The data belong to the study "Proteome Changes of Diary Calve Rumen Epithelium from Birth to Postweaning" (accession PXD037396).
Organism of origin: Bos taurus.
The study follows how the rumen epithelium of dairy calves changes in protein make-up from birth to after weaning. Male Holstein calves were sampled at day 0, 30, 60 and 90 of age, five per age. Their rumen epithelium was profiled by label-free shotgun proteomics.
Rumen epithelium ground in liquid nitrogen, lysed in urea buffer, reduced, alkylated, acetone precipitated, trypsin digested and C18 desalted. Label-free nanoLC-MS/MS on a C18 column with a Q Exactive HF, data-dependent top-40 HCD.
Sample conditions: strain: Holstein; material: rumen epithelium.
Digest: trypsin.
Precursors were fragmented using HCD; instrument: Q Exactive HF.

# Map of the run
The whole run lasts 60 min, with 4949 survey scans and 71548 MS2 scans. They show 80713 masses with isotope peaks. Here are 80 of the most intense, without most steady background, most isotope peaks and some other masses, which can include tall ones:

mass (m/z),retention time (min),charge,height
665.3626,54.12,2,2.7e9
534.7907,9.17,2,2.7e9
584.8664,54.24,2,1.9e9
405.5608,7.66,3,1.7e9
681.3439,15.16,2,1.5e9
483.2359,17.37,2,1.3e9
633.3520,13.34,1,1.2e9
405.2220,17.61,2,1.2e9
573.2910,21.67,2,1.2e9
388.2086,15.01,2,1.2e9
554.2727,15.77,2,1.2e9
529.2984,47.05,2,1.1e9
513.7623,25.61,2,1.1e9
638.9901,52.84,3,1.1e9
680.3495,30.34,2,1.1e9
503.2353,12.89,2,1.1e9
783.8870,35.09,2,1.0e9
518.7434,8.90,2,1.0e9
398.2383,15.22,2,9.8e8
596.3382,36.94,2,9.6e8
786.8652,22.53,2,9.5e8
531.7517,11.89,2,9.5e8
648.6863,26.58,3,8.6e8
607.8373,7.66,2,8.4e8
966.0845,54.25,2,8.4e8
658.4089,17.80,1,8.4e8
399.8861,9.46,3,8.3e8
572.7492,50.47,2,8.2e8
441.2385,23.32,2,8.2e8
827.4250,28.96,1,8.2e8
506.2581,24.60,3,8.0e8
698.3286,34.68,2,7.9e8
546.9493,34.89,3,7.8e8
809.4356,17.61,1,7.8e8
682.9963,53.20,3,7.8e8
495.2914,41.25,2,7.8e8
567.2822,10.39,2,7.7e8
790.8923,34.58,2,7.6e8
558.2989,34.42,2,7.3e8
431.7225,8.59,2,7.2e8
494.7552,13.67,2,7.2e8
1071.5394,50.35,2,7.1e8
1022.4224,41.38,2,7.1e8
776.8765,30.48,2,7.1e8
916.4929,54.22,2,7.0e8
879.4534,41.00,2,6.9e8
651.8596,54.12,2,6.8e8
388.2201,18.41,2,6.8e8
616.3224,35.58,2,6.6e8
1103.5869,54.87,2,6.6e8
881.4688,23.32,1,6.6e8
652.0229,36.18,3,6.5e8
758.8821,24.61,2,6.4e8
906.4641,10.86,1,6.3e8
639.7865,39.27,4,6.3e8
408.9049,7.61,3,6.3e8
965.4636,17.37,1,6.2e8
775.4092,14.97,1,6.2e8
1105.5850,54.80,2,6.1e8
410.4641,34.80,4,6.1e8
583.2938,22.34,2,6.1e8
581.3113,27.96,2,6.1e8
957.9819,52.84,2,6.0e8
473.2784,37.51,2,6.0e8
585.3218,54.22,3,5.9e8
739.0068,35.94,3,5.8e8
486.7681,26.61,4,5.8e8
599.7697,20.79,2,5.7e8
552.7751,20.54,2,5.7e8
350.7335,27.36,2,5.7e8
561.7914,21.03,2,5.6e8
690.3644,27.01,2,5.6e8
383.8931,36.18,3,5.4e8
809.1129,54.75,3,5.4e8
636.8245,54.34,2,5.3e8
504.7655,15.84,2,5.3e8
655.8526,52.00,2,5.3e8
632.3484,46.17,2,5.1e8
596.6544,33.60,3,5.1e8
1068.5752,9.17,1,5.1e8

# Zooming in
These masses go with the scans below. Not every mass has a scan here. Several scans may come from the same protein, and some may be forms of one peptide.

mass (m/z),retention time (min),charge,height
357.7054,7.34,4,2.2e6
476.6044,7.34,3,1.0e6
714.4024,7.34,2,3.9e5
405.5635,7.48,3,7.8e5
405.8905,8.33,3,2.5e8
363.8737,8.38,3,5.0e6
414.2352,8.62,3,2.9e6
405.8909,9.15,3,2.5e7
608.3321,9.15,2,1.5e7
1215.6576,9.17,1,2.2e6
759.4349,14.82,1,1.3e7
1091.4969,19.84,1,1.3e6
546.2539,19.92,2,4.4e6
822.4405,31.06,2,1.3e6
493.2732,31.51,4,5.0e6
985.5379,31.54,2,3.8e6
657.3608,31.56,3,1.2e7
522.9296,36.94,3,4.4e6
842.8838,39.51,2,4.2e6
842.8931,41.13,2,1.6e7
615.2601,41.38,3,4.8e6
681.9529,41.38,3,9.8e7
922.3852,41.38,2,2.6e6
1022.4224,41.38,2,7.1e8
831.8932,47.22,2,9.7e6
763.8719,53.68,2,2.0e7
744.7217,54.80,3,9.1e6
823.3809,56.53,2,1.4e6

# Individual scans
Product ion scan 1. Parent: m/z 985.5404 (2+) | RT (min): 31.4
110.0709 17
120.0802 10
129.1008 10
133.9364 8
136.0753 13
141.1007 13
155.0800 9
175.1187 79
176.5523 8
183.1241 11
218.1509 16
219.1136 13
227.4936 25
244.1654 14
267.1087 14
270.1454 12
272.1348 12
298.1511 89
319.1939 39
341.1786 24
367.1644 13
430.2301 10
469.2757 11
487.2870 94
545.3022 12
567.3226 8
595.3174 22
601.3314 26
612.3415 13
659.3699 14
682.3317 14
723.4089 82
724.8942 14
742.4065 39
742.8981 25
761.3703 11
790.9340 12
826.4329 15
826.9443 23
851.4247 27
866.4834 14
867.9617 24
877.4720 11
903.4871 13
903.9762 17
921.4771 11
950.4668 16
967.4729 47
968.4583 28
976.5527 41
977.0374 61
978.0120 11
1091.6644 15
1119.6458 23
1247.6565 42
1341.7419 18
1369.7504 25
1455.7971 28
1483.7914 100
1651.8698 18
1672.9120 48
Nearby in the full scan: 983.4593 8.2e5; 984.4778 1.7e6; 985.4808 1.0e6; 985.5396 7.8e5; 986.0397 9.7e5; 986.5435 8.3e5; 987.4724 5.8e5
Sequence: (+26)-RDPSLKPLSVSYNPATAK (confidence 85%)
Source protein: Carbonic anhydrase 1 (CA1, Q1LZA1)
Fragment matches: y1-H2O+ 129.1008, imm(Y) 136.0753, b1+ 183.1241, y2+ 218.1509, int. PAT 270.1454, b2+ 298.1511, y3+ 319.1939, int. PATA 341.1786, y5-H2O+ 469.2757, y5+ 487.2870, a5+ 567.3226, b5+ 595.3174, y6+ 601.3314, b6+ 723.4089, b13++ 742.4065, b14++ 790.9340, b15++ 826.4329, y8+ 851.4247, b16-H2O++ 867.9617, b17-H2O++ 903.4871, b17-NH3++ 903.9762, precursor-H2O++ 976.5527, precursor-NH3++ 977.0374, b10+ 1119.6458, y12+ 1247.6565, b12+ 1369.7504, a13+ 1455.7971, b13+ 1483.7914, b15+ 1651.8698, y16+ 1672.9120

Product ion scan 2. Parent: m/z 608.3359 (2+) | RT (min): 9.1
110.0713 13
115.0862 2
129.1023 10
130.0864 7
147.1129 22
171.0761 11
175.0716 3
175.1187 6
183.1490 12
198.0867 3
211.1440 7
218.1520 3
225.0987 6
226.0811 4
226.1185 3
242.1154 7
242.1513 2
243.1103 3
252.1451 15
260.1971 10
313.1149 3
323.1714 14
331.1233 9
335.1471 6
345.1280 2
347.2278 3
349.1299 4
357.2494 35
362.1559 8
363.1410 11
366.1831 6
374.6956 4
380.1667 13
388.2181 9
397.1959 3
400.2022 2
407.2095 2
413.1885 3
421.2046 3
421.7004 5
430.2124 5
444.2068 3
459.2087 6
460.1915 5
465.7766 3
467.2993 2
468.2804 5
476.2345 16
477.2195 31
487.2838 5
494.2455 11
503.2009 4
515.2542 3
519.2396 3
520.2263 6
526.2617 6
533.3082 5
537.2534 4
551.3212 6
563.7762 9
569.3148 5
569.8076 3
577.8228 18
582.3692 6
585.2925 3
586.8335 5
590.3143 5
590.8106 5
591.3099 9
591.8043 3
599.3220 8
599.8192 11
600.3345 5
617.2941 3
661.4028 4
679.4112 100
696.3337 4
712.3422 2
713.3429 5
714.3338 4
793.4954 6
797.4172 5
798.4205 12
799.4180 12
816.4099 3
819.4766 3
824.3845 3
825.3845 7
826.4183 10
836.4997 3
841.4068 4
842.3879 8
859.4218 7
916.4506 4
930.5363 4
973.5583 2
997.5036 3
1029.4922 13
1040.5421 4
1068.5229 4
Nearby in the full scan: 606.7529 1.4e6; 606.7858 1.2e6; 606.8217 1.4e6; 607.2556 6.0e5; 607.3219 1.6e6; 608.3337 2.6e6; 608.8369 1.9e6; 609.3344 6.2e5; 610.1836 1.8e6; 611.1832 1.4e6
Sequence: QNHR(cit)PPQPLK (confidence 90%)
Source protein: a variant or close relative of Carbonic anhydrase 1 (CA1, Q1LZA1)
Fragment matches: imm(H) 110.0713, y1-H2O+ 129.1023, y1-NH3+ 130.0864, y1+ 147.1129, int. PL-CO 183.1490, int. PL 211.1440, b2-H2O+ 225.0987, b2-NH3+ 226.0811, int. PQ 226.1185, b2+ 243.1103, y2+ 260.1971, int. PPQ 323.1714, y3+ 357.2494, b3-H2O+ 362.1559, b3-NH3+ 363.1410, b6++ 366.1831, b3+ 380.1667, b7-H2O++ 421.2046, b7-NH3++ 421.7004, b7++ 430.2124, y4-H2O+ 467.2993, y4-NH3+ 468.2804, y8++ 487.2838, b4-H2O+ 519.2396, b4-NH3+ 520.2263, int. PPQPL 533.3082, b4+ 537.2534, precursor-NH3++ 599.8192, y6+ 679.4112, b6-H2O+ 713.3429, b6-NH3+ 714.3338, y7-NH3+ 819.4766, y7+ 836.4997, b7-H2O+ 841.4068, b7-NH3+ 842.3879, b7+ 859.4218, y8+ 973.5583

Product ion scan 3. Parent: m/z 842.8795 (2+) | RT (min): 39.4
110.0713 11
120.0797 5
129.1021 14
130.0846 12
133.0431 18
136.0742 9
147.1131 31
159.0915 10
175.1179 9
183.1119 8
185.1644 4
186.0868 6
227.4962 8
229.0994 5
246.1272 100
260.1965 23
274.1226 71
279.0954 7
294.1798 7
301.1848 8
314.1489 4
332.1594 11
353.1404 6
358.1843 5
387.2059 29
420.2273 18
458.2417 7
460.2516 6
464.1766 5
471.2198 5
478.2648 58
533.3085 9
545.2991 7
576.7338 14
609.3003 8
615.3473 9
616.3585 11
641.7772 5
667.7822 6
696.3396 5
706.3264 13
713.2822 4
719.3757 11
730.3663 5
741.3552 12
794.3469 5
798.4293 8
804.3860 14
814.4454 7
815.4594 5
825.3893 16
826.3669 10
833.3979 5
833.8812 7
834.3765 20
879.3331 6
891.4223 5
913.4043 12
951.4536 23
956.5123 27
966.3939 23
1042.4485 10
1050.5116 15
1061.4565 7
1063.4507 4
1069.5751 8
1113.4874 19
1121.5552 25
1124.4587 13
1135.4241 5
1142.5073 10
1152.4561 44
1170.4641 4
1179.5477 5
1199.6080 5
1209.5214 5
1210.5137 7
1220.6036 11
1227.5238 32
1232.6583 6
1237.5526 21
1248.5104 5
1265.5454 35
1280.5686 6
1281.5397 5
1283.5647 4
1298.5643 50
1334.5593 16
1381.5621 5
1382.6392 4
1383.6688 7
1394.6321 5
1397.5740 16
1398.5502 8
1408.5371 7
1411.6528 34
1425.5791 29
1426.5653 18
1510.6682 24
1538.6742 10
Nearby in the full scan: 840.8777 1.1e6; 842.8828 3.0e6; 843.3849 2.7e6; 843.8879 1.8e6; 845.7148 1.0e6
Sequence: C(cam)LLANAEGDGELC(cam)IK with a sodium ion in place of a proton (+21.982 Da); the site is not settled (confidence 90%)
Source protein: a variant or close relative of Carbonic anhydrase 1 (CA1, Q1LZA1)
Fragment matches: y1-H2O+ 129.1021, y1-NH3+ 130.0846, a1+ 133.0431, y1+ 147.1131, int. AN 186.0868, a2+ 246.1272, y2+ 260.1965, b2+ 274.1226, b3+ 387.2059, y3+ 420.2273, b4+ 458.2417, y4+ 533.3085, y13++ 706.3264, y6+ 719.3757, b7+ 794.3469, precursor-H2O++ 833.8812, precursor-NH3++ 834.3765, y8+ 891.4223, b9+ 966.3939, y9+ 1042.4485, y10+ 1113.4874, a11+ 1124.4587, b11-NH3+ 1135.4241, b11+ 1152.4561, y11-H2O+ 1209.5214, y11-NH3+ 1210.5137, y11+ 1227.5238, a12+ 1237.5526, b12-NH3+ 1248.5104, b12+ 1265.5454, y12-H2O+ 1280.5686, y12-NH3+ 1281.5397, y12+ 1298.5643, y13-NH3+ 1394.6321, a13+ 1397.5740, b13-NH3+ 1408.5371, y13+ 1411.6528, b13+ 1425.5791, a14+ 1510.6682, b14+ 1538.6742

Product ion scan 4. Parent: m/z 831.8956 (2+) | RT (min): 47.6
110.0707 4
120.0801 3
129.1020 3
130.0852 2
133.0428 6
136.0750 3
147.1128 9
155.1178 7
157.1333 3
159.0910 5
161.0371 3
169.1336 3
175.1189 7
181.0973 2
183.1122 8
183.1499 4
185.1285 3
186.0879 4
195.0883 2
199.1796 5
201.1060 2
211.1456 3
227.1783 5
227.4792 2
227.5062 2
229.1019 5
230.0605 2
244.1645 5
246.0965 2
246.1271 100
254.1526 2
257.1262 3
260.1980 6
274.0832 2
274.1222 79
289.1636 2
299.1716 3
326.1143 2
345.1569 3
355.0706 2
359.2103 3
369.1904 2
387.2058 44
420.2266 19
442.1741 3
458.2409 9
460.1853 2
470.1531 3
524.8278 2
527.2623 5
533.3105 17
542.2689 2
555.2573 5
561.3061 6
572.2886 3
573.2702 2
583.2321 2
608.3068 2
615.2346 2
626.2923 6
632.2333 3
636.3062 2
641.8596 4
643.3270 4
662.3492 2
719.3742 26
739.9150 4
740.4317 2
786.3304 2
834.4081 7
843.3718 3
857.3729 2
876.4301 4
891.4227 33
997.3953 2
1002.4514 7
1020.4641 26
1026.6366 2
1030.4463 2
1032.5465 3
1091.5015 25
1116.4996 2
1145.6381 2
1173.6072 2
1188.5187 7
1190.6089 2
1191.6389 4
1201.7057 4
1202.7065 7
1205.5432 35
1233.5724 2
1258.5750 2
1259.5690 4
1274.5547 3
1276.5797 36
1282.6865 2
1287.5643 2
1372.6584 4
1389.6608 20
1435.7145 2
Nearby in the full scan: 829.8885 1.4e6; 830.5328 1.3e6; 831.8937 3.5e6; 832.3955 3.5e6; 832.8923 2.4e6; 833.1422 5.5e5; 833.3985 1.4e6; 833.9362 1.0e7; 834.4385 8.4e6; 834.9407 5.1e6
Compared with scan 3, this peptide measures about 21.97 Da lighter. The peaks in common include that scan's b3+, b4+, y1+, y2+, y3+, y4+, y6+ and y8+. Shifted by that mass: scan 3's y9+ to 1020.4641, y10+ to 1091.5015, y11+ to 1205.5432, y12+ to 1276.5797, y13+ to 1389.6608.
Sequence: C(cam)LLANAEGDGELC(cam)IK (confidence 99%)
Source protein: a variant or close relative of Carbonic anhydrase 1 (CA1, Q1LZA1)
Fragment matches: y1-H2O+ 129.1020, y1-NH3+ 130.0852, a1+ 133.0428, y1+ 147.1128, int. LA-CO 157.1333, int. LA 185.1285, int. AN 186.0879, a2+ 246.1271, int. ANA 257.1262, y2+ 260.1980, b2+ 274.1222, int. LAN 299.1716, a3+ 359.2103, b3-H2O+ 369.1904, b3+ 387.2058, y3+ 420.2266, b4+ 458.2409, int. GELC(cam) 460.1853, y4+ 533.3105, b5-NH3+ 555.2573, b5+ 572.2886, b6-NH3+ 626.2923, b6+ 643.3270, y5+ 662.3492, y6+ 719.3742, y7+ 834.4081, y8+ 891.4227, y9-H2O+ 1002.4514, y9+ 1020.4641, y10+ 1091.5015, y11-NH3+ 1188.5187, y11+ 1205.5432, y12-H2O+ 1258.5750, y12+ 1276.5797, y13+ 1389.6608

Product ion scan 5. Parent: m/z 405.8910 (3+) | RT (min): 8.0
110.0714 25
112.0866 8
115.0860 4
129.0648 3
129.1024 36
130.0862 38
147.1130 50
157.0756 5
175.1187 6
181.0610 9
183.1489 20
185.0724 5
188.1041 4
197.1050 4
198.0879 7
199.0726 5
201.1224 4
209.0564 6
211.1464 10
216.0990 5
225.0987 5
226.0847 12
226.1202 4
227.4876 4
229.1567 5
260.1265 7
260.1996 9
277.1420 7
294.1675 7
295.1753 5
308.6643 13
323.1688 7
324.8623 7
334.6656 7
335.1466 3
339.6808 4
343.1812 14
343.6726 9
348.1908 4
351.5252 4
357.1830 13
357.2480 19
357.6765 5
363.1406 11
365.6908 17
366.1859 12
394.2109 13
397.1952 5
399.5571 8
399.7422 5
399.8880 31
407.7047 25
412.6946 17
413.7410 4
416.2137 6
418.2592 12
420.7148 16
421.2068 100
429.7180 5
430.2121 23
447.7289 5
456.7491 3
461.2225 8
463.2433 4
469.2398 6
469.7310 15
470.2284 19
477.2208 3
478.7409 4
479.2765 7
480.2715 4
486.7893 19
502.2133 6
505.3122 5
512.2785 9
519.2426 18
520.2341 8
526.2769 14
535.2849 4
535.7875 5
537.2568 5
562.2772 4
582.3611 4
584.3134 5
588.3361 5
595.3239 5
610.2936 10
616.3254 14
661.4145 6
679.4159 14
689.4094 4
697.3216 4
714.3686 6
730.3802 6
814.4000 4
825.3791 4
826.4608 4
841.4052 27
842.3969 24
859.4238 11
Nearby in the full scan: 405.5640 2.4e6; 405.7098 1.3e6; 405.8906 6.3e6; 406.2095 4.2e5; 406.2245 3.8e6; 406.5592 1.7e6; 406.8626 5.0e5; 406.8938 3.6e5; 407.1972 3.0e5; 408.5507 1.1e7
The same neutral mass as scan 2, at another charge. A modification may sit on another residue here, which would move the fragments between the two sites. Recurring here: scan 2's b4+, b6++, b7+, b7++, y1+, y2+, y3+ and y6+.
Sequence: QN(deam)HRPPQPLK (confidence 55%) / Q(deam)NHRPPQPLK (confidence 40%)
The peaks do not settle the modification site.
Source protein: a variant or close relative of Carbonic anhydrase 1 (CA1, Q1LZA1)
Fragment matches (first sequence): imm(H) 110.0714, imm(R-NH3) 112.0866, y1-H2O+ 129.1024, y1-NH3+ 130.0862, y1+ 147.1130, int. PL-CO 183.1489, int. PL 211.1464, a2+ 216.0990, b2-H2O+ 226.0847, int. PQ 226.1202, b4-H2O++ 260.1265, y2+ 260.1996, int. HR 294.1675, y8+++ 324.8623, b6-H2O++ 357.1830, y3+ 357.2480, b6-NH3++ 357.6765, b3-H2O+ 363.1406, b6++ 366.1859, precursor-H2O+++ 399.8880, y7++ 418.2592, b7-H2O++ 421.2068, b7++ 430.2121, b8-H2O++ 469.7310, b8-NH3++ 470.2284, b8++ 478.7409, int. RPPQ 479.2765, y8++ 486.7893, b4-H2O+ 519.2426, b4-NH3+ 520.2341, b9-H2O++ 526.2769, b9++ 535.2849, y9-NH3++ 535.7875, b4+ 537.2568, y5+ 582.3611, y6+ 679.4159, b7-H2O+ 841.4052, b7-NH3+ 842.3969, b7+ 859.4238

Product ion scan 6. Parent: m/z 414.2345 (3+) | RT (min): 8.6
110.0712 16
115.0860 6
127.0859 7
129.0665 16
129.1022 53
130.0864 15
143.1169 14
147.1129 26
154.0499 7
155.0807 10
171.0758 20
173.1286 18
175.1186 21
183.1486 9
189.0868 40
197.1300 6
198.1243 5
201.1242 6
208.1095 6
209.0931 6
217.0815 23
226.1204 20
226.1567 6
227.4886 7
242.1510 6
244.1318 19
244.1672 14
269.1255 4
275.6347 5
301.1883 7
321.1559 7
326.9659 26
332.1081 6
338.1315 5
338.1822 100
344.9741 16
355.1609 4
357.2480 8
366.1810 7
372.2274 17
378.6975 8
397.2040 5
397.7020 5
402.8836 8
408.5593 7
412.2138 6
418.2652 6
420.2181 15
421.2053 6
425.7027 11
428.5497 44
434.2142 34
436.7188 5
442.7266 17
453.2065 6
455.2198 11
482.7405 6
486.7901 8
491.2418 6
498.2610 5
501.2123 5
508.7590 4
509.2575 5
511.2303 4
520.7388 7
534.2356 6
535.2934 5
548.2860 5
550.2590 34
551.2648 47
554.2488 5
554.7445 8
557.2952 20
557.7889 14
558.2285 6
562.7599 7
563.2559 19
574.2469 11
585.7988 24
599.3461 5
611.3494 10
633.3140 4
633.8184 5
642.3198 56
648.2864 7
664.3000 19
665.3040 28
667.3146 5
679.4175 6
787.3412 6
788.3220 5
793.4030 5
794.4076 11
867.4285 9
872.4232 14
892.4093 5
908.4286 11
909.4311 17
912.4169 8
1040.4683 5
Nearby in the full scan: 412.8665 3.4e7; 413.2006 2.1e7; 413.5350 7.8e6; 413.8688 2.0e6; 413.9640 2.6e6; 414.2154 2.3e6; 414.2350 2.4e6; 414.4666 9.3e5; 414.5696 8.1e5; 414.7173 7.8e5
Compared with scan 2, the neutral mass is about 25.02 Da heavier. The peaks in common include scan 2's y1+, y3+ and y6+. Moved by the same mass, divided by the ion's charge: that scan's b6++ to 378.6975, b7++ to 442.7266.
Sequence: (+26)-QNHRPPQPLK (confidence 80%)
Source protein: a variant or close relative of Carbonic anhydrase 1 (CA1, Q1LZA1), if the peptide is right
Fragment matches: imm(H) 110.0712, a1+ 127.0859, y1-H2O+ 129.1022, y1-NH3+ 130.0864, y1+ 147.1129, b1+ 155.0807, b2+ 269.1255, y3+ 357.2480, b6++ 378.6975, precursor-NH3+++ 408.5593, y7++ 418.2652, b7-NH3++ 434.2142, b7++ 442.7266, b8-NH3++ 482.7405, y8++ 486.7901, y9-NH3++ 535.2934, b5-NH3+ 642.3198, y6+ 679.4175, b7-NH3+ 867.4285

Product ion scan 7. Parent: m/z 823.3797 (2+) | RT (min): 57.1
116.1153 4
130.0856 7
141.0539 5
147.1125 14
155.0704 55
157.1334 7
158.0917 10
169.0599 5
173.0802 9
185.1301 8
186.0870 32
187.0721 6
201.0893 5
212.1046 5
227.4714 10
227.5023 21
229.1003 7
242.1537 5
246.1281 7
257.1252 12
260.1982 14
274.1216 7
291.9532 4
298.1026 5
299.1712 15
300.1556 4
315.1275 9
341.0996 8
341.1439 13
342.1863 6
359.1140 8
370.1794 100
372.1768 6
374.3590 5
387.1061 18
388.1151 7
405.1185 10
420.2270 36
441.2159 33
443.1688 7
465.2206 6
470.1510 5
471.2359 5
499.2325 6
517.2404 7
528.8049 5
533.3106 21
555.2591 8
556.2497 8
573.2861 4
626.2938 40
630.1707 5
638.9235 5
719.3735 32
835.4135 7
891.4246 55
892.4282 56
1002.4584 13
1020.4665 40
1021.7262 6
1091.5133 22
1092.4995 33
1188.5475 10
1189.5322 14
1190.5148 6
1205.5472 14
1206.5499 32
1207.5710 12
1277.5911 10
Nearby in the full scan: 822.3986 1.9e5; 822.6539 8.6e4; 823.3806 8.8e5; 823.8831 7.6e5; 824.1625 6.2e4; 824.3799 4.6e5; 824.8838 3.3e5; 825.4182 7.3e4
Relative to scan 4, the neutral mass is about 17.03 Da lighter. The peaks in common include scan 4's y1+, y2+, y3+, y4+, y6+, y8+, y9+ and y11+. Shifted by that mass: that scan's b3+ to 370.1794, b4+ to 441.2159, b5+ to 555.2591, b6+ to 626.2938.
Sequence: C(pyrocam)LLANAEGDGELC(cam)IK (confidence 70%)
Source protein: a variant or close relative of Carbonic anhydrase 1 (CA1, Q1LZA1), if the peptide is right
Fragment matches: y1-NH3+ 130.0856, y1+ 147.1125, int. LA-CO 157.1334, int. AN-CO 158.0917, int. EG-H2O 169.0599, int. LA 185.1301, int. AN 186.0870, int. EG 187.0721, a2+ 229.1003, int. LC(cam)-CO 246.1281, int. ANA 257.1252, y2+ 260.1982, int. LC(cam) 274.1216, int. LAN 299.1712, int. GEL 300.1556, int. NAE 315.1275, a3+ 342.1863, b3+ 370.1794, y3+ 420.2270, b4+ 441.2159, y4+ 533.3106, b5+ 555.2591, b6+ 626.2938, y6+ 719.3735, y8+ 891.4246, y8+ isotope 892.4282, y9-H2O+ 1002.4584, y9+ 1020.4665, y11+ 1205.5472

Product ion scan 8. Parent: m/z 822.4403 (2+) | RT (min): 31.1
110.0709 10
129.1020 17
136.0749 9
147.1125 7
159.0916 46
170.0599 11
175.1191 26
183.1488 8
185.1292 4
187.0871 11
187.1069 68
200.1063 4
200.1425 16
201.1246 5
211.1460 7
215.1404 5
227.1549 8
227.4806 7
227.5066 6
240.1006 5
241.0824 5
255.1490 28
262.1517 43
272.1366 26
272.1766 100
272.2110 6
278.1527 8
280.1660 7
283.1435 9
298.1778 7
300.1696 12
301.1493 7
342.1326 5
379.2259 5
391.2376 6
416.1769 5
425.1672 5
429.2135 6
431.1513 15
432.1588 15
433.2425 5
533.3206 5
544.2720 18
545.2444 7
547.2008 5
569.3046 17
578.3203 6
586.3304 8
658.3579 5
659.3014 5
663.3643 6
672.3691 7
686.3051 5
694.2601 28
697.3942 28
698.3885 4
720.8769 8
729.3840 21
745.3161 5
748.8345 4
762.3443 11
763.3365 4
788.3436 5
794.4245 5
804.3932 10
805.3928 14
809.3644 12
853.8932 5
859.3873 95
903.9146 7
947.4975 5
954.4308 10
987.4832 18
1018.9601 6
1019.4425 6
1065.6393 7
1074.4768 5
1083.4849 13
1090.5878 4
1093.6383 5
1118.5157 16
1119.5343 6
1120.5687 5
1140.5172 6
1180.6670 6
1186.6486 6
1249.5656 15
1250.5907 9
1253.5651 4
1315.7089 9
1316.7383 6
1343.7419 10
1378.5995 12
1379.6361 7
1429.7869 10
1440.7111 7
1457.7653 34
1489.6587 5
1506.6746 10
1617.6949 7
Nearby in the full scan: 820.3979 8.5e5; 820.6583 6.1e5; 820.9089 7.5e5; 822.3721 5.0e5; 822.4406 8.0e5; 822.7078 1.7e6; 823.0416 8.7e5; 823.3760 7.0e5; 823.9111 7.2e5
Sequence: RDPSLKPLSVSYNPA (confidence 99%)
Source protein: Carbonic anhydrase 1 (CA1, Q1LZA1)
Fragment matches: imm(Y) 136.0749, y2+ 187.1069, b2+ 272.1366, int. PSL-H2O 280.1660, int. PSL 298.1778, y3+ 301.1493, b5+ 569.3046, y11-NH3++ 586.3304, b12-H2O++ 663.3643, b12++ 672.3691, b6+ 697.3942, b13-NH3++ 720.8769, b13++ 729.3840, y9+ 947.4975, a10+ 1065.6393, b10+ 1093.6383, b11+ 1180.6670, b12+ 1343.7419, a13+ 1429.7869, b13+ 1457.7653

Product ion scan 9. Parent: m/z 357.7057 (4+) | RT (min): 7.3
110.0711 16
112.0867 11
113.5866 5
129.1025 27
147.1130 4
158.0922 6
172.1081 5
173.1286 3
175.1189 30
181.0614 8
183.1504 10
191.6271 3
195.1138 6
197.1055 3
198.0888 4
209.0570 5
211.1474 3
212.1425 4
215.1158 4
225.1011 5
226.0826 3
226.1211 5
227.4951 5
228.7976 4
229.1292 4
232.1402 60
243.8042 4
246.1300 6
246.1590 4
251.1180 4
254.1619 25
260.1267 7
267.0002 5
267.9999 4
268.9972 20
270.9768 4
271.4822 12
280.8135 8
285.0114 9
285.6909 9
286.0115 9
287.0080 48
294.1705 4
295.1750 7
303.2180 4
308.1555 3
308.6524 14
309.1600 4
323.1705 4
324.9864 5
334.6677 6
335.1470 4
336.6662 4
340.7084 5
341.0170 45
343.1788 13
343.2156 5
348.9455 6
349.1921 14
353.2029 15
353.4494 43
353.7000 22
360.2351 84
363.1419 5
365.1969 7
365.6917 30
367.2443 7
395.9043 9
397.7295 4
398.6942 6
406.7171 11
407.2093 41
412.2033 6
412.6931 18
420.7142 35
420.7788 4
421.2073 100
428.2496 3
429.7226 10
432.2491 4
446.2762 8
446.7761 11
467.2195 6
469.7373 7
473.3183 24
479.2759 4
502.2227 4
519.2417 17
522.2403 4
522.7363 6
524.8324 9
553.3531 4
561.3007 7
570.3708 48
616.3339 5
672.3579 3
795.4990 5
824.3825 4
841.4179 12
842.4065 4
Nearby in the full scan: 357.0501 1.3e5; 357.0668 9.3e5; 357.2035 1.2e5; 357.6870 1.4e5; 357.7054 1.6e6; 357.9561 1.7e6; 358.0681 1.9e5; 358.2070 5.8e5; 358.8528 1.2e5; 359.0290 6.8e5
Sequence: QNHRPPQPLKGR (confidence 99%)
Source protein: a variant or close relative of Carbonic anhydrase 1 (CA1, Q1LZA1)
Fragment matches: imm(H) 110.0711, imm(R-NH3) 112.0867, y1-NH3+ 158.0922, y3-NH3++ 172.1081, y1+ 175.1189, int. PP 195.1138, a2+ 215.1158, b2-H2O+ 225.1011, b2-NH3+ 226.0826, int. PQ 226.1211, y2+ 232.1402, int. RP 254.1619, b4-NH3++ 260.1267, y5++ 285.6909, int. HR 294.1705, b5-H2O++ 308.1555, b5-NH3++ 308.6524, int. PPQ 323.1705, y3-NH3+ 343.2156, precursor-H2O++++ 353.2029, precursor-NH3++++ 353.4494, precursor-NH3++++ isotope 353.7000, y3+ 360.2351, b3-NH3+ 363.1419, b6++ 365.6917, y10+++ 395.9043, b7-H2O++ 420.7142, b7-NH3++ 421.2073, b7++ 429.7226, y8++ 446.7761, b8-NH3++ 469.7373, y4+ 473.3183, int. RPPQ 479.2759, b4-NH3+ 519.2417, y9++ 524.8324, y5-NH3+ 553.3531, y5+ 570.3708, y7+ 795.4990, b7-NH3+ 841.4179

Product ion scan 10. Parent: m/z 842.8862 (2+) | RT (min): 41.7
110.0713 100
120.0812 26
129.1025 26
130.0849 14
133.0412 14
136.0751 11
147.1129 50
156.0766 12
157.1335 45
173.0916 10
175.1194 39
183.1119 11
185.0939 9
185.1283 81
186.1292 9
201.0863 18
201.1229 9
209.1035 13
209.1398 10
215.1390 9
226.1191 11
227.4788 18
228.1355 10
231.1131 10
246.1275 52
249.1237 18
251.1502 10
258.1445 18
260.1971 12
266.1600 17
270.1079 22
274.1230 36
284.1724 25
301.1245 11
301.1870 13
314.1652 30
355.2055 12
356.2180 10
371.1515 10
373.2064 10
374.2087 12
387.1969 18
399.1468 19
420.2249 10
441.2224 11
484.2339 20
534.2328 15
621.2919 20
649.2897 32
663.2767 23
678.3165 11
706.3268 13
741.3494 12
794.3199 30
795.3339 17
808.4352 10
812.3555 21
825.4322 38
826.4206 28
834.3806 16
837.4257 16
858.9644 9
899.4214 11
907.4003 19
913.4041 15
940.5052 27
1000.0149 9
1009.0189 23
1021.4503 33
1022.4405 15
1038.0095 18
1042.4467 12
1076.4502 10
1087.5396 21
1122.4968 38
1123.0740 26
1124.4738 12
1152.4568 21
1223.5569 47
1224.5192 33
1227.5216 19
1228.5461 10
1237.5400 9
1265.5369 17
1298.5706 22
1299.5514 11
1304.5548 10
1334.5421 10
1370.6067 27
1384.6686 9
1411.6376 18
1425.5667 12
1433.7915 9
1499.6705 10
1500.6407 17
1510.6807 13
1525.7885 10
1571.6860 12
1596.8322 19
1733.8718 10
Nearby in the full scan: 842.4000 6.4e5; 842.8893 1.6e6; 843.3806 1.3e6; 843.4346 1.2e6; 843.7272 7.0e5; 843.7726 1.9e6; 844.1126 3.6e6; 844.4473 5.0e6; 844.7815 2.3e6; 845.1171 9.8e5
Same precursor as scan 3, but 2 min later. A modification may sit on another residue here, which would move the fragments between the two sites. Shared peaks include that scan's y1+, y2+, y3+, y9+, y11+, y12+, y13+ and y13++.
Sequence: C(cam)LLANAEGDGELC(cam)IK with a sodium ion in place of a proton (+21.982 Da) (unlocalised) (confidence 90%)
Source protein: a variant or close relative of Carbonic anhydrase 1 (CA1, Q1LZA1)
Fragment matches: y1-H2O+ 129.1025, y1-NH3+ 130.0849, a1+ 133.0412, y1+ 147.1129, a2+ 246.1275, y2+ 260.1971, b2+ 274.1230, y3+ 420.2249, y13++ 706.3268, y6+ 741.3494, b8-NH3+ 812.3555, precursor-NH3++ 834.3806, y8+ 913.4041, y9+ 1042.4467, b11+ 1152.4568, y11+ 1227.5216, a12+ 1237.5400, b12+ 1265.5369, y12+ 1298.5706, y13+ 1411.6376, b13+ 1425.5667
Looks chimeric with: IAEFTTNLMEEEEK, charge 2, m/z 842.39; its peaks: b2+ 185.1283, y5+ 663.2767, y6+ 794.3199, y7+ 907.4003, y8+ 1021.4503, y9+ 1122.4968, y11+ 1370.6067

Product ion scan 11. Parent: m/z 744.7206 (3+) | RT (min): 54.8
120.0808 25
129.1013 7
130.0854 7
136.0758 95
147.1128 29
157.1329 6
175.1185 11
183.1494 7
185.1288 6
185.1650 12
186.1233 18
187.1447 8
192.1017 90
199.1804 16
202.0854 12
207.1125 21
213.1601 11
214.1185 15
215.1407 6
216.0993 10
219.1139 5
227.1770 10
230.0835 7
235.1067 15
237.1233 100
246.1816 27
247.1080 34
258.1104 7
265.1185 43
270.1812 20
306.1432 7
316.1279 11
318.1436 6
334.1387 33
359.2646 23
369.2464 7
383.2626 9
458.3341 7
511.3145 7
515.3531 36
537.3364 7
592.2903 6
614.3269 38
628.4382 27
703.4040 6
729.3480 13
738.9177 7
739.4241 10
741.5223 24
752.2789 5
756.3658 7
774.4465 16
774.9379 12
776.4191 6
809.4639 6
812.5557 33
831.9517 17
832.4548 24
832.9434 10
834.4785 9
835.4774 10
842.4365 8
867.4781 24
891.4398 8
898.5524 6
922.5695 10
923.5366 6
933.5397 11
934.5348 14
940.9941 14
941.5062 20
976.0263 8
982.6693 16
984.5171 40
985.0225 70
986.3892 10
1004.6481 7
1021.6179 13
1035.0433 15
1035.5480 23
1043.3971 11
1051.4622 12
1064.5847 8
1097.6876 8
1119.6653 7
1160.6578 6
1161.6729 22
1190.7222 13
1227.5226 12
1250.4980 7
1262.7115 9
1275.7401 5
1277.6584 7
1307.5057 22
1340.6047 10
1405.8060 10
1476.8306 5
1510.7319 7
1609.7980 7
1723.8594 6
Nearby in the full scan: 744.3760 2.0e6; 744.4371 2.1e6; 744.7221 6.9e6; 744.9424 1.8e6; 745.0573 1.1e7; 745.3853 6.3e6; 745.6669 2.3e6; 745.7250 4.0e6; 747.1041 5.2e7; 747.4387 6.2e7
Sequence: YTSFADAASQADGLALIGVLVK and a sodium ion in place of a proton (+21.982 Da), position not fixed by the fragments (confidence 90%)
Source protein: a variant or close relative of Carbonic anhydrase 1 (CA1, Q1LZA1)
Fragment matches: imm(F) 120.0808, y1-H2O+ 129.1013, y1-NH3+ 130.0854, imm(Y) 136.0758, y1+ 147.1128, int. LA-CO 157.1329, int. LA 185.1288, int. VL-CO 185.1650, int. LI-CO 199.1804, int. SF-CO 207.1125, int. VL 213.1601, int. SQ 216.0993, int. FA 219.1139, int. LI 227.1770, int. SF 235.1067, a2+ 237.1233, y2+ 246.1816, b2-H2O+ 247.1080, int. ADA 258.1104, b2+ 265.1185, int. IGV 270.1812, int. SFA 306.1432, b3-H2O+ 334.1387, y3+ 359.2646, int. GVLV 369.2464, int. LIGV 383.2626, y4+ 458.3341, y5+ 515.3531, y6+ 628.4382, y14++ 703.4040, y15++ 738.9177, y15++ isotope 739.4241, y7+ 741.5223, y16++ 774.4465, y8+ 812.5557, y17++ 831.9517, y17++ isotope 832.4548, y18++ 867.4781, y19++ 940.9941, y20-NH3++ 976.0263, y10+ 982.6693, y20++ 984.5171, y20++ isotope 985.0225, y21++ 1035.0433, y21++ isotope 1035.5480, y11+ 1119.6653, y12+ 1190.7222, b12+ 1250.4980, b13+ 1307.5057, y14+ 1405.8060, y15+ 1476.8306

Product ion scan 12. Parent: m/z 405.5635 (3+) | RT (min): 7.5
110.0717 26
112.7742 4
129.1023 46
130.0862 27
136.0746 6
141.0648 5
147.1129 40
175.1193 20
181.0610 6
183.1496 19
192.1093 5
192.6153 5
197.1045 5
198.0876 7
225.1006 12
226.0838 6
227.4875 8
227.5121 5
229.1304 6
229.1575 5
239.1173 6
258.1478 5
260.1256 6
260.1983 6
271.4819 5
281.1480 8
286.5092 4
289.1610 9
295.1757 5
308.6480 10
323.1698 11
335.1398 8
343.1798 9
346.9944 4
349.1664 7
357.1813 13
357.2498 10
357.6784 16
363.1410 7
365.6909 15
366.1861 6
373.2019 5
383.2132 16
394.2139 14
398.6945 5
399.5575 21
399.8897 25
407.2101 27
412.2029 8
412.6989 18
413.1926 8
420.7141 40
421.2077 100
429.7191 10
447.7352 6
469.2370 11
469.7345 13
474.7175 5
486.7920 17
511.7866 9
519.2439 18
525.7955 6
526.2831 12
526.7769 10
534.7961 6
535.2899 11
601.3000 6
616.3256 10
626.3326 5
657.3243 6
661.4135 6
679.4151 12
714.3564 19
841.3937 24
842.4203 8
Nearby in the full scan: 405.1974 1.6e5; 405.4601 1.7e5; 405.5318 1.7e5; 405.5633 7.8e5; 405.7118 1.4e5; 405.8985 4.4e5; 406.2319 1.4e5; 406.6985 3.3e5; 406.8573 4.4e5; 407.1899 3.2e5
Relative to scan 2, the neutral mass is about 0.99 Da lighter. The peaks in common include scan 2's y1+, y2+, y3+ and y6+. Moved by the same mass, divided by the ion's charge: scan 2's b6++ to 365.6909, b7++ to 429.7191, y8++ to 486.7920.
Sequence: QNHRPPQPLK (confidence 99%)
Source protein: a variant or close relative of Carbonic anhydrase 1 (CA1, Q1LZA1)
Fragment matches: imm(H) 110.0717, y1-H2O+ 129.1023, y1-NH3+ 130.0862, y1+ 147.1129, b2-H2O+ 225.1006, b2-NH3+ 226.0838, b4-NH3++ 260.1256, y2+ 260.1983, b5-NH3++ 308.6480, int. PPQ 323.1698, b6-NH3++ 357.1813, y3+ 357.2498, b3-NH3+ 363.1410, b6++ 365.6909, precursor-H2O+++ 399.5575, precursor-NH3+++ 399.8897, b7-H2O++ 420.7141, b7-NH3++ 421.2077, b7++ 429.7191, b8-H2O++ 469.2370, b8-NH3++ 469.7345, y8++ 486.7920, b4-NH3+ 519.2439, y6+ 679.4151

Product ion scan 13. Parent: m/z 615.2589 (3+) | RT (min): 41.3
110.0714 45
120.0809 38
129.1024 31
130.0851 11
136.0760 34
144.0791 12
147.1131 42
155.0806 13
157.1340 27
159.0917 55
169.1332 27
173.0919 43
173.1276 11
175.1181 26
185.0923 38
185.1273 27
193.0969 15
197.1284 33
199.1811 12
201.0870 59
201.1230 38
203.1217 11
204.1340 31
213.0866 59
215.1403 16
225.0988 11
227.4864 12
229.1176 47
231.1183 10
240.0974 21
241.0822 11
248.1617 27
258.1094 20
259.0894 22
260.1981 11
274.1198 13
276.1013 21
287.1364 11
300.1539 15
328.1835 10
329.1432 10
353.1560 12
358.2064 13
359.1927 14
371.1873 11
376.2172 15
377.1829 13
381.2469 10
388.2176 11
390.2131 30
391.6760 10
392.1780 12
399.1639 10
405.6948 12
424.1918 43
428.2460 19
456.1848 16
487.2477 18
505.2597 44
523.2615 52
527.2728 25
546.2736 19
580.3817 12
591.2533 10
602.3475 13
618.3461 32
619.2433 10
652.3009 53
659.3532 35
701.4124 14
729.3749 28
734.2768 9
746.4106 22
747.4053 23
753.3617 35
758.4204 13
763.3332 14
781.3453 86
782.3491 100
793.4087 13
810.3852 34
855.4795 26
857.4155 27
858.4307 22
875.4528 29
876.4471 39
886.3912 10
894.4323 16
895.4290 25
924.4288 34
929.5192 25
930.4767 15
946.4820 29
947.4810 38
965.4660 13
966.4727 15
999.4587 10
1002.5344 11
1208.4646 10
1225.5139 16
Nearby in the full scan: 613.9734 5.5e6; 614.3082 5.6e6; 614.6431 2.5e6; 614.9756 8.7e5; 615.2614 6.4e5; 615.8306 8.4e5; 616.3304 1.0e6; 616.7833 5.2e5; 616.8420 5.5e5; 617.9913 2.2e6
Sequence: PDWGYDGENGPEHWGK (confidence 99%)
Source protein: Carbonic anhydrase 1 (CA1, Q1LZA1)
Fragment matches: imm(H) 110.0714, y1-H2O+ 129.1024, y1-NH3+ 130.0851, imm(Y) 136.0760, y1+ 147.1131, imm(W) 159.0917, a2+ 185.0923, y2+ 204.1340, b2+ 213.0866, y6++ 377.1829, y3+ 390.2131, b3+ 399.1639, y7++ 405.6948, b4+ 456.1848, y4+ 527.2728, a5+ 591.2533, b5+ 619.2433, b6+ 734.2768, y6+ 753.3617, y7+ 810.3852, y8+ 924.4288, y11+ 1225.5139

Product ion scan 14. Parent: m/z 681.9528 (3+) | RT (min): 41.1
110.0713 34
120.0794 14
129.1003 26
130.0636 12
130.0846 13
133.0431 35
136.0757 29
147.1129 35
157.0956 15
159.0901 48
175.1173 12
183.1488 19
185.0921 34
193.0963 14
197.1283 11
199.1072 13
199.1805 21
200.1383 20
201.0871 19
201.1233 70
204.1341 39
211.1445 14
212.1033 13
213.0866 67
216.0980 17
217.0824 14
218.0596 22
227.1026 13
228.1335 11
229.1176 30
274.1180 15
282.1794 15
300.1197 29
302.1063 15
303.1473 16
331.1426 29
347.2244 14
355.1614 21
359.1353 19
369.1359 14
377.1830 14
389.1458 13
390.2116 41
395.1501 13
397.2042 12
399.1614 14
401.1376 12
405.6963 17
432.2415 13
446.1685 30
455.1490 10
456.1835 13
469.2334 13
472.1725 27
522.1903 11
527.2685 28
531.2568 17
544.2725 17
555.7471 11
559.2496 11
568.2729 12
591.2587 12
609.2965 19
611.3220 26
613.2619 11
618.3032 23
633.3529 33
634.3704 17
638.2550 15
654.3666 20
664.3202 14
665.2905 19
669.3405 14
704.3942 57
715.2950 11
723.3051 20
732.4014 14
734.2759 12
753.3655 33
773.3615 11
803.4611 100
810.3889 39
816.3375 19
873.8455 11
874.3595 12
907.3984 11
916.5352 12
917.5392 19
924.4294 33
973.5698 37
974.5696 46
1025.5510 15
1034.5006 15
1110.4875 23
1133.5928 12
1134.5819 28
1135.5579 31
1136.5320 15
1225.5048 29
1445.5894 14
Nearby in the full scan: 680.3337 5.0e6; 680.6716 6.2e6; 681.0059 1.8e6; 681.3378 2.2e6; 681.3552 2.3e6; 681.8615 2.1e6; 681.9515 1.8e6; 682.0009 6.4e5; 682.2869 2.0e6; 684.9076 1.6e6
Relative to scan 13, this peptide measures about 200.08 Da heavier. The two peak together, so the shorter may have broken off the longer in the ion source. The peaks in common include that scan's y3+, y4+, y6+, y6++, y7+, y7++, y8+ and y11+.
Sequence: (ac)-ASPDWGYDGENGPEHWGK (confidence 99%)
Source protein: Carbonic anhydrase 1 (CA1, Q1LZA1)
Fragment matches: imm(H) 110.0713, y1-H2O+ 129.1003, y1-NH3+ 130.0846, imm(Y) 136.0757, y1+ 147.1129, imm(W) 159.0901, b2+ 201.0871, y2+ 204.1341, int. SPD 300.1197, int. DWG 359.1353, y6++ 377.1830, y3+ 390.2116, b4-H2O+ 395.1501, int. PDW 399.1614, y7++ 405.6963, int. PDWG 456.1835, y4+ 527.2685, y10++ 555.7471, y11++ 613.2619, b6-H2O+ 638.2550, y13++ 723.3051, int. PDWGYD 734.2759, y6+ 753.3655, y7+ 810.3889, y14++ 816.3375, y15++ 873.8455, y8-NH3+ 907.3984, y8+ 924.4294, y10+ 1110.4875, y11+ 1225.5048, y13+ 1445.5894

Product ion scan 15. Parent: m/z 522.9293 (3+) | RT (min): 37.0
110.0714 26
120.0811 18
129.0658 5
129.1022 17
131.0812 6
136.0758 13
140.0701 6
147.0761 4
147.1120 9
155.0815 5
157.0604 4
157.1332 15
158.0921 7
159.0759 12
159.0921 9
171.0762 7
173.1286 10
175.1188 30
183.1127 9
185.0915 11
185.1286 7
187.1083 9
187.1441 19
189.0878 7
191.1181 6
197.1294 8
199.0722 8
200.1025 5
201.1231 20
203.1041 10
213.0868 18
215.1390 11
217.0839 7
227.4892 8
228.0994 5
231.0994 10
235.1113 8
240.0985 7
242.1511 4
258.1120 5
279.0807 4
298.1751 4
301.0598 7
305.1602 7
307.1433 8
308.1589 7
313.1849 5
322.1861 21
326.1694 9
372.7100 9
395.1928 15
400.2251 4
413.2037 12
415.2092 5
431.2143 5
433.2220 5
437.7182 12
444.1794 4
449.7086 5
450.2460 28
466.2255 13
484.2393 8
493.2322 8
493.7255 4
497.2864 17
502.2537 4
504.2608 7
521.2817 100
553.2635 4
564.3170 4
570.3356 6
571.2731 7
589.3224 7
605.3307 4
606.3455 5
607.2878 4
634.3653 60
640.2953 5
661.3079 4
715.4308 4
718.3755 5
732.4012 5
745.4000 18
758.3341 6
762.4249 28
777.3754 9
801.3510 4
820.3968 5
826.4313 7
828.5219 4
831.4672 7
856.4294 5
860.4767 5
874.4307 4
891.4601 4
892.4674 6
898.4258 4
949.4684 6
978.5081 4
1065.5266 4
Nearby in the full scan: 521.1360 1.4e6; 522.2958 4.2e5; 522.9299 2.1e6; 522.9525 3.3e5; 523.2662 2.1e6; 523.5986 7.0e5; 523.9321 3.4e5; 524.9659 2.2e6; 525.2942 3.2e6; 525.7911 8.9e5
Sequence: ETISASSEQLAQFR (confidence 99%)
Source protein: a variant or close relative of Carbonic anhydrase 1 (CA1, Q1LZA1)
Fragment matches: imm(F) 120.0811, int. SA-CO 131.0812, int. LA-CO 157.1332, y1-NH3+ 158.0921, int. SA 159.0759, int. IS-CO 173.1286, y1+ 175.1188, int. IS-H2O 183.1127, int. LA 185.1286, int. TI-CO 187.1441, int. SE-CO 189.0878, int. TI-H2O 197.1294, int. SE-H2O 199.0722, int. AQ 200.1025, int. IS 201.1231, a2+ 203.1041, b2-H2O+ 213.0868, int. TI 215.1390, int. SE 217.0839, b2+ 231.0994, int. QL 242.1511, y2-NH3+ 305.1602, int. QLA 313.1849, y2+ 322.1861, b3-H2O+ 326.1694, b4-H2O+ 413.2037, b4+ 431.2143, y3-NH3+ 433.2220, y7-NH3++ 437.7182, y3+ 450.2460, b5-H2O+ 484.2393, b5+ 502.2537, y4-NH3+ 504.2608, y4+ 521.2817, b6-H2O+ 571.2731, y5+ 634.3653, y6-NH3+ 745.4000, y6+ 762.4249, y7-NH3+ 874.4307, y7+ 891.4601, y8+ 978.5081, y9+ 1065.5266

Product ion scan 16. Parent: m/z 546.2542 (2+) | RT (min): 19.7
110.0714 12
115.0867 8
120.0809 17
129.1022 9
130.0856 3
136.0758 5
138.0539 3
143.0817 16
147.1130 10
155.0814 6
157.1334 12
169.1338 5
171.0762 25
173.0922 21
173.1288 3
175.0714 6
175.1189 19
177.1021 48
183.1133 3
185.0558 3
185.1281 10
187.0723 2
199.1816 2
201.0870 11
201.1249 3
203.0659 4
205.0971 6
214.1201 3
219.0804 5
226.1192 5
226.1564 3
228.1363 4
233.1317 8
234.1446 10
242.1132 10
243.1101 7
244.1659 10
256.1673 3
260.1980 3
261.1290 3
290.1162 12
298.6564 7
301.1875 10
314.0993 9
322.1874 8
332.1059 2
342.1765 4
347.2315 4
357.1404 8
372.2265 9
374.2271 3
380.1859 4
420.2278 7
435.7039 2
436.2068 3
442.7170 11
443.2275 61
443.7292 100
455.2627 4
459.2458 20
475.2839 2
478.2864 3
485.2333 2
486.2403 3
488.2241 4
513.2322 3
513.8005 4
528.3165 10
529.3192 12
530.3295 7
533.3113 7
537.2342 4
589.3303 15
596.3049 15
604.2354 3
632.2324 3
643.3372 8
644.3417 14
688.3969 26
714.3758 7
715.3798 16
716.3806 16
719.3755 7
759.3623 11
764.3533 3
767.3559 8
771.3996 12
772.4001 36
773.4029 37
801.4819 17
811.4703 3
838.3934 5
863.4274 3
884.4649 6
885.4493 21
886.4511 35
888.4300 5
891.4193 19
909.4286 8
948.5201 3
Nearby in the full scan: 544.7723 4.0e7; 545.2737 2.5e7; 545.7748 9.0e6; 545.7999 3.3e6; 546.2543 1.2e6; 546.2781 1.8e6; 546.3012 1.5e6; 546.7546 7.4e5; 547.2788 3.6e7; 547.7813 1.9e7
Against scan 4, the neutral mass is about 571.28 Da lighter. Shared peaks include scan 4's y1+, y2+, y3+, y4+, y6+ and y8+.
Sequence: AEGDGELC(cam)IK (confidence 85%)
Source protein: a variant or close relative of Carbonic anhydrase 1 (CA1, Q1LZA1)
Fragment matches: y1-H2O+ 129.1022, y1-NH3+ 130.0856, y1+ 147.1130, a2+ 173.0922, b2+ 201.0870, y2+ 260.1980, y3+ 420.2278, y4+ 533.3113, y5-H2O+ 644.3417, y6+ 719.3755, y8+ 891.4193

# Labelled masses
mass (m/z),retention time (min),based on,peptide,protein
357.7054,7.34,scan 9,QNHRPPQPLKGR,a variant or close relative of CA1
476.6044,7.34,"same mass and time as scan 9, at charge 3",QNHRPPQPLKGR,a variant or close relative of CA1
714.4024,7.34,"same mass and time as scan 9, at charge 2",QNHRPPQPLKGR,a variant or close relative of CA1
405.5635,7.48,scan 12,QNHRPPQPLK,a variant or close relative of CA1
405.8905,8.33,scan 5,QN(deam)HRPPQPLK (site uncertain),a variant or close relative of CA1
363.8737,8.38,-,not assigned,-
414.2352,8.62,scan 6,(+26)-QNHRPPQPLK (uncertain),"a variant or close relative of CA1, if the peptide is right"
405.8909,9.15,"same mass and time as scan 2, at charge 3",QNHR(cit)PPQPLK,a variant or close relative of CA1
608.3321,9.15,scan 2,QNHR(cit)PPQPLK,a variant or close relative of CA1
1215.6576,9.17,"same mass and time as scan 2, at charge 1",QNHR(cit)PPQPLK,a variant or close relative of CA1
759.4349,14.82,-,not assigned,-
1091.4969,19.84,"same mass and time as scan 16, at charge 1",AEGDGELC(cam)IK,a variant or close relative of CA1
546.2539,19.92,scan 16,AEGDGELC(cam)IK,a variant or close relative of CA1
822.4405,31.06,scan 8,RDPSLKPLSVSYNPA,CA1
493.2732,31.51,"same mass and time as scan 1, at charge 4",(+26)-RDPSLKPLSVSYNPATAK,CA1
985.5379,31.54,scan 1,(+26)-RDPSLKPLSVSYNPATAK,CA1
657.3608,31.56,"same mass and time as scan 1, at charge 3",(+26)-RDPSLKPLSVSYNPATAK,CA1
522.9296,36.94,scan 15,ETISASSEQLAQFR,a variant or close relative of CA1
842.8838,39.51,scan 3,"C(cam)LLANAEGDGELC(cam)IK and a sodium ion in place of a proton (+21.982 Da), position not fixed by the fragments",a variant or close relative of CA1
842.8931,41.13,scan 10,C(cam)LLANAEGDGELC(cam)IK with a sodium ion in place of a proton (+21.982 Da); the site is not settled,a variant or close relative of CA1
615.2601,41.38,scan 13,PDWGYDGENGPEHWGK,CA1
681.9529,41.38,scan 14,(ac)-ASPDWGYDGENGPEHWGK,CA1
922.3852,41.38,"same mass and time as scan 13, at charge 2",PDWGYDGENGPEHWGK,CA1
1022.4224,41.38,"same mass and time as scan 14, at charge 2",(ac)-ASPDWGYDGENGPEHWGK,CA1
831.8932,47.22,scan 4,C(cam)LLANAEGDGELC(cam)IK,a variant or close relative of CA1
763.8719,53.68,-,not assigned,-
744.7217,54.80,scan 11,"YTSFADAASQADGLALIGVLVK and a sodium ion in place of a proton (+21.982 Da), position not fixed by the fragments",a variant or close relative of CA1
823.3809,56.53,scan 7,C(pyrocam)LLANAEGDGELC(cam)IK (uncertain),"a variant or close relative of CA1, if the peptide is right"

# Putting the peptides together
- Scans 1, 2, 3, 4, 5, 8, 9, 10, 11, 12, 13, 14, 15 and 16: 10 peptides of Carbonic anhydrase 1 (CA1, Q1LZA1) or of its close relatives. Scans 6 and 7 may belong here too.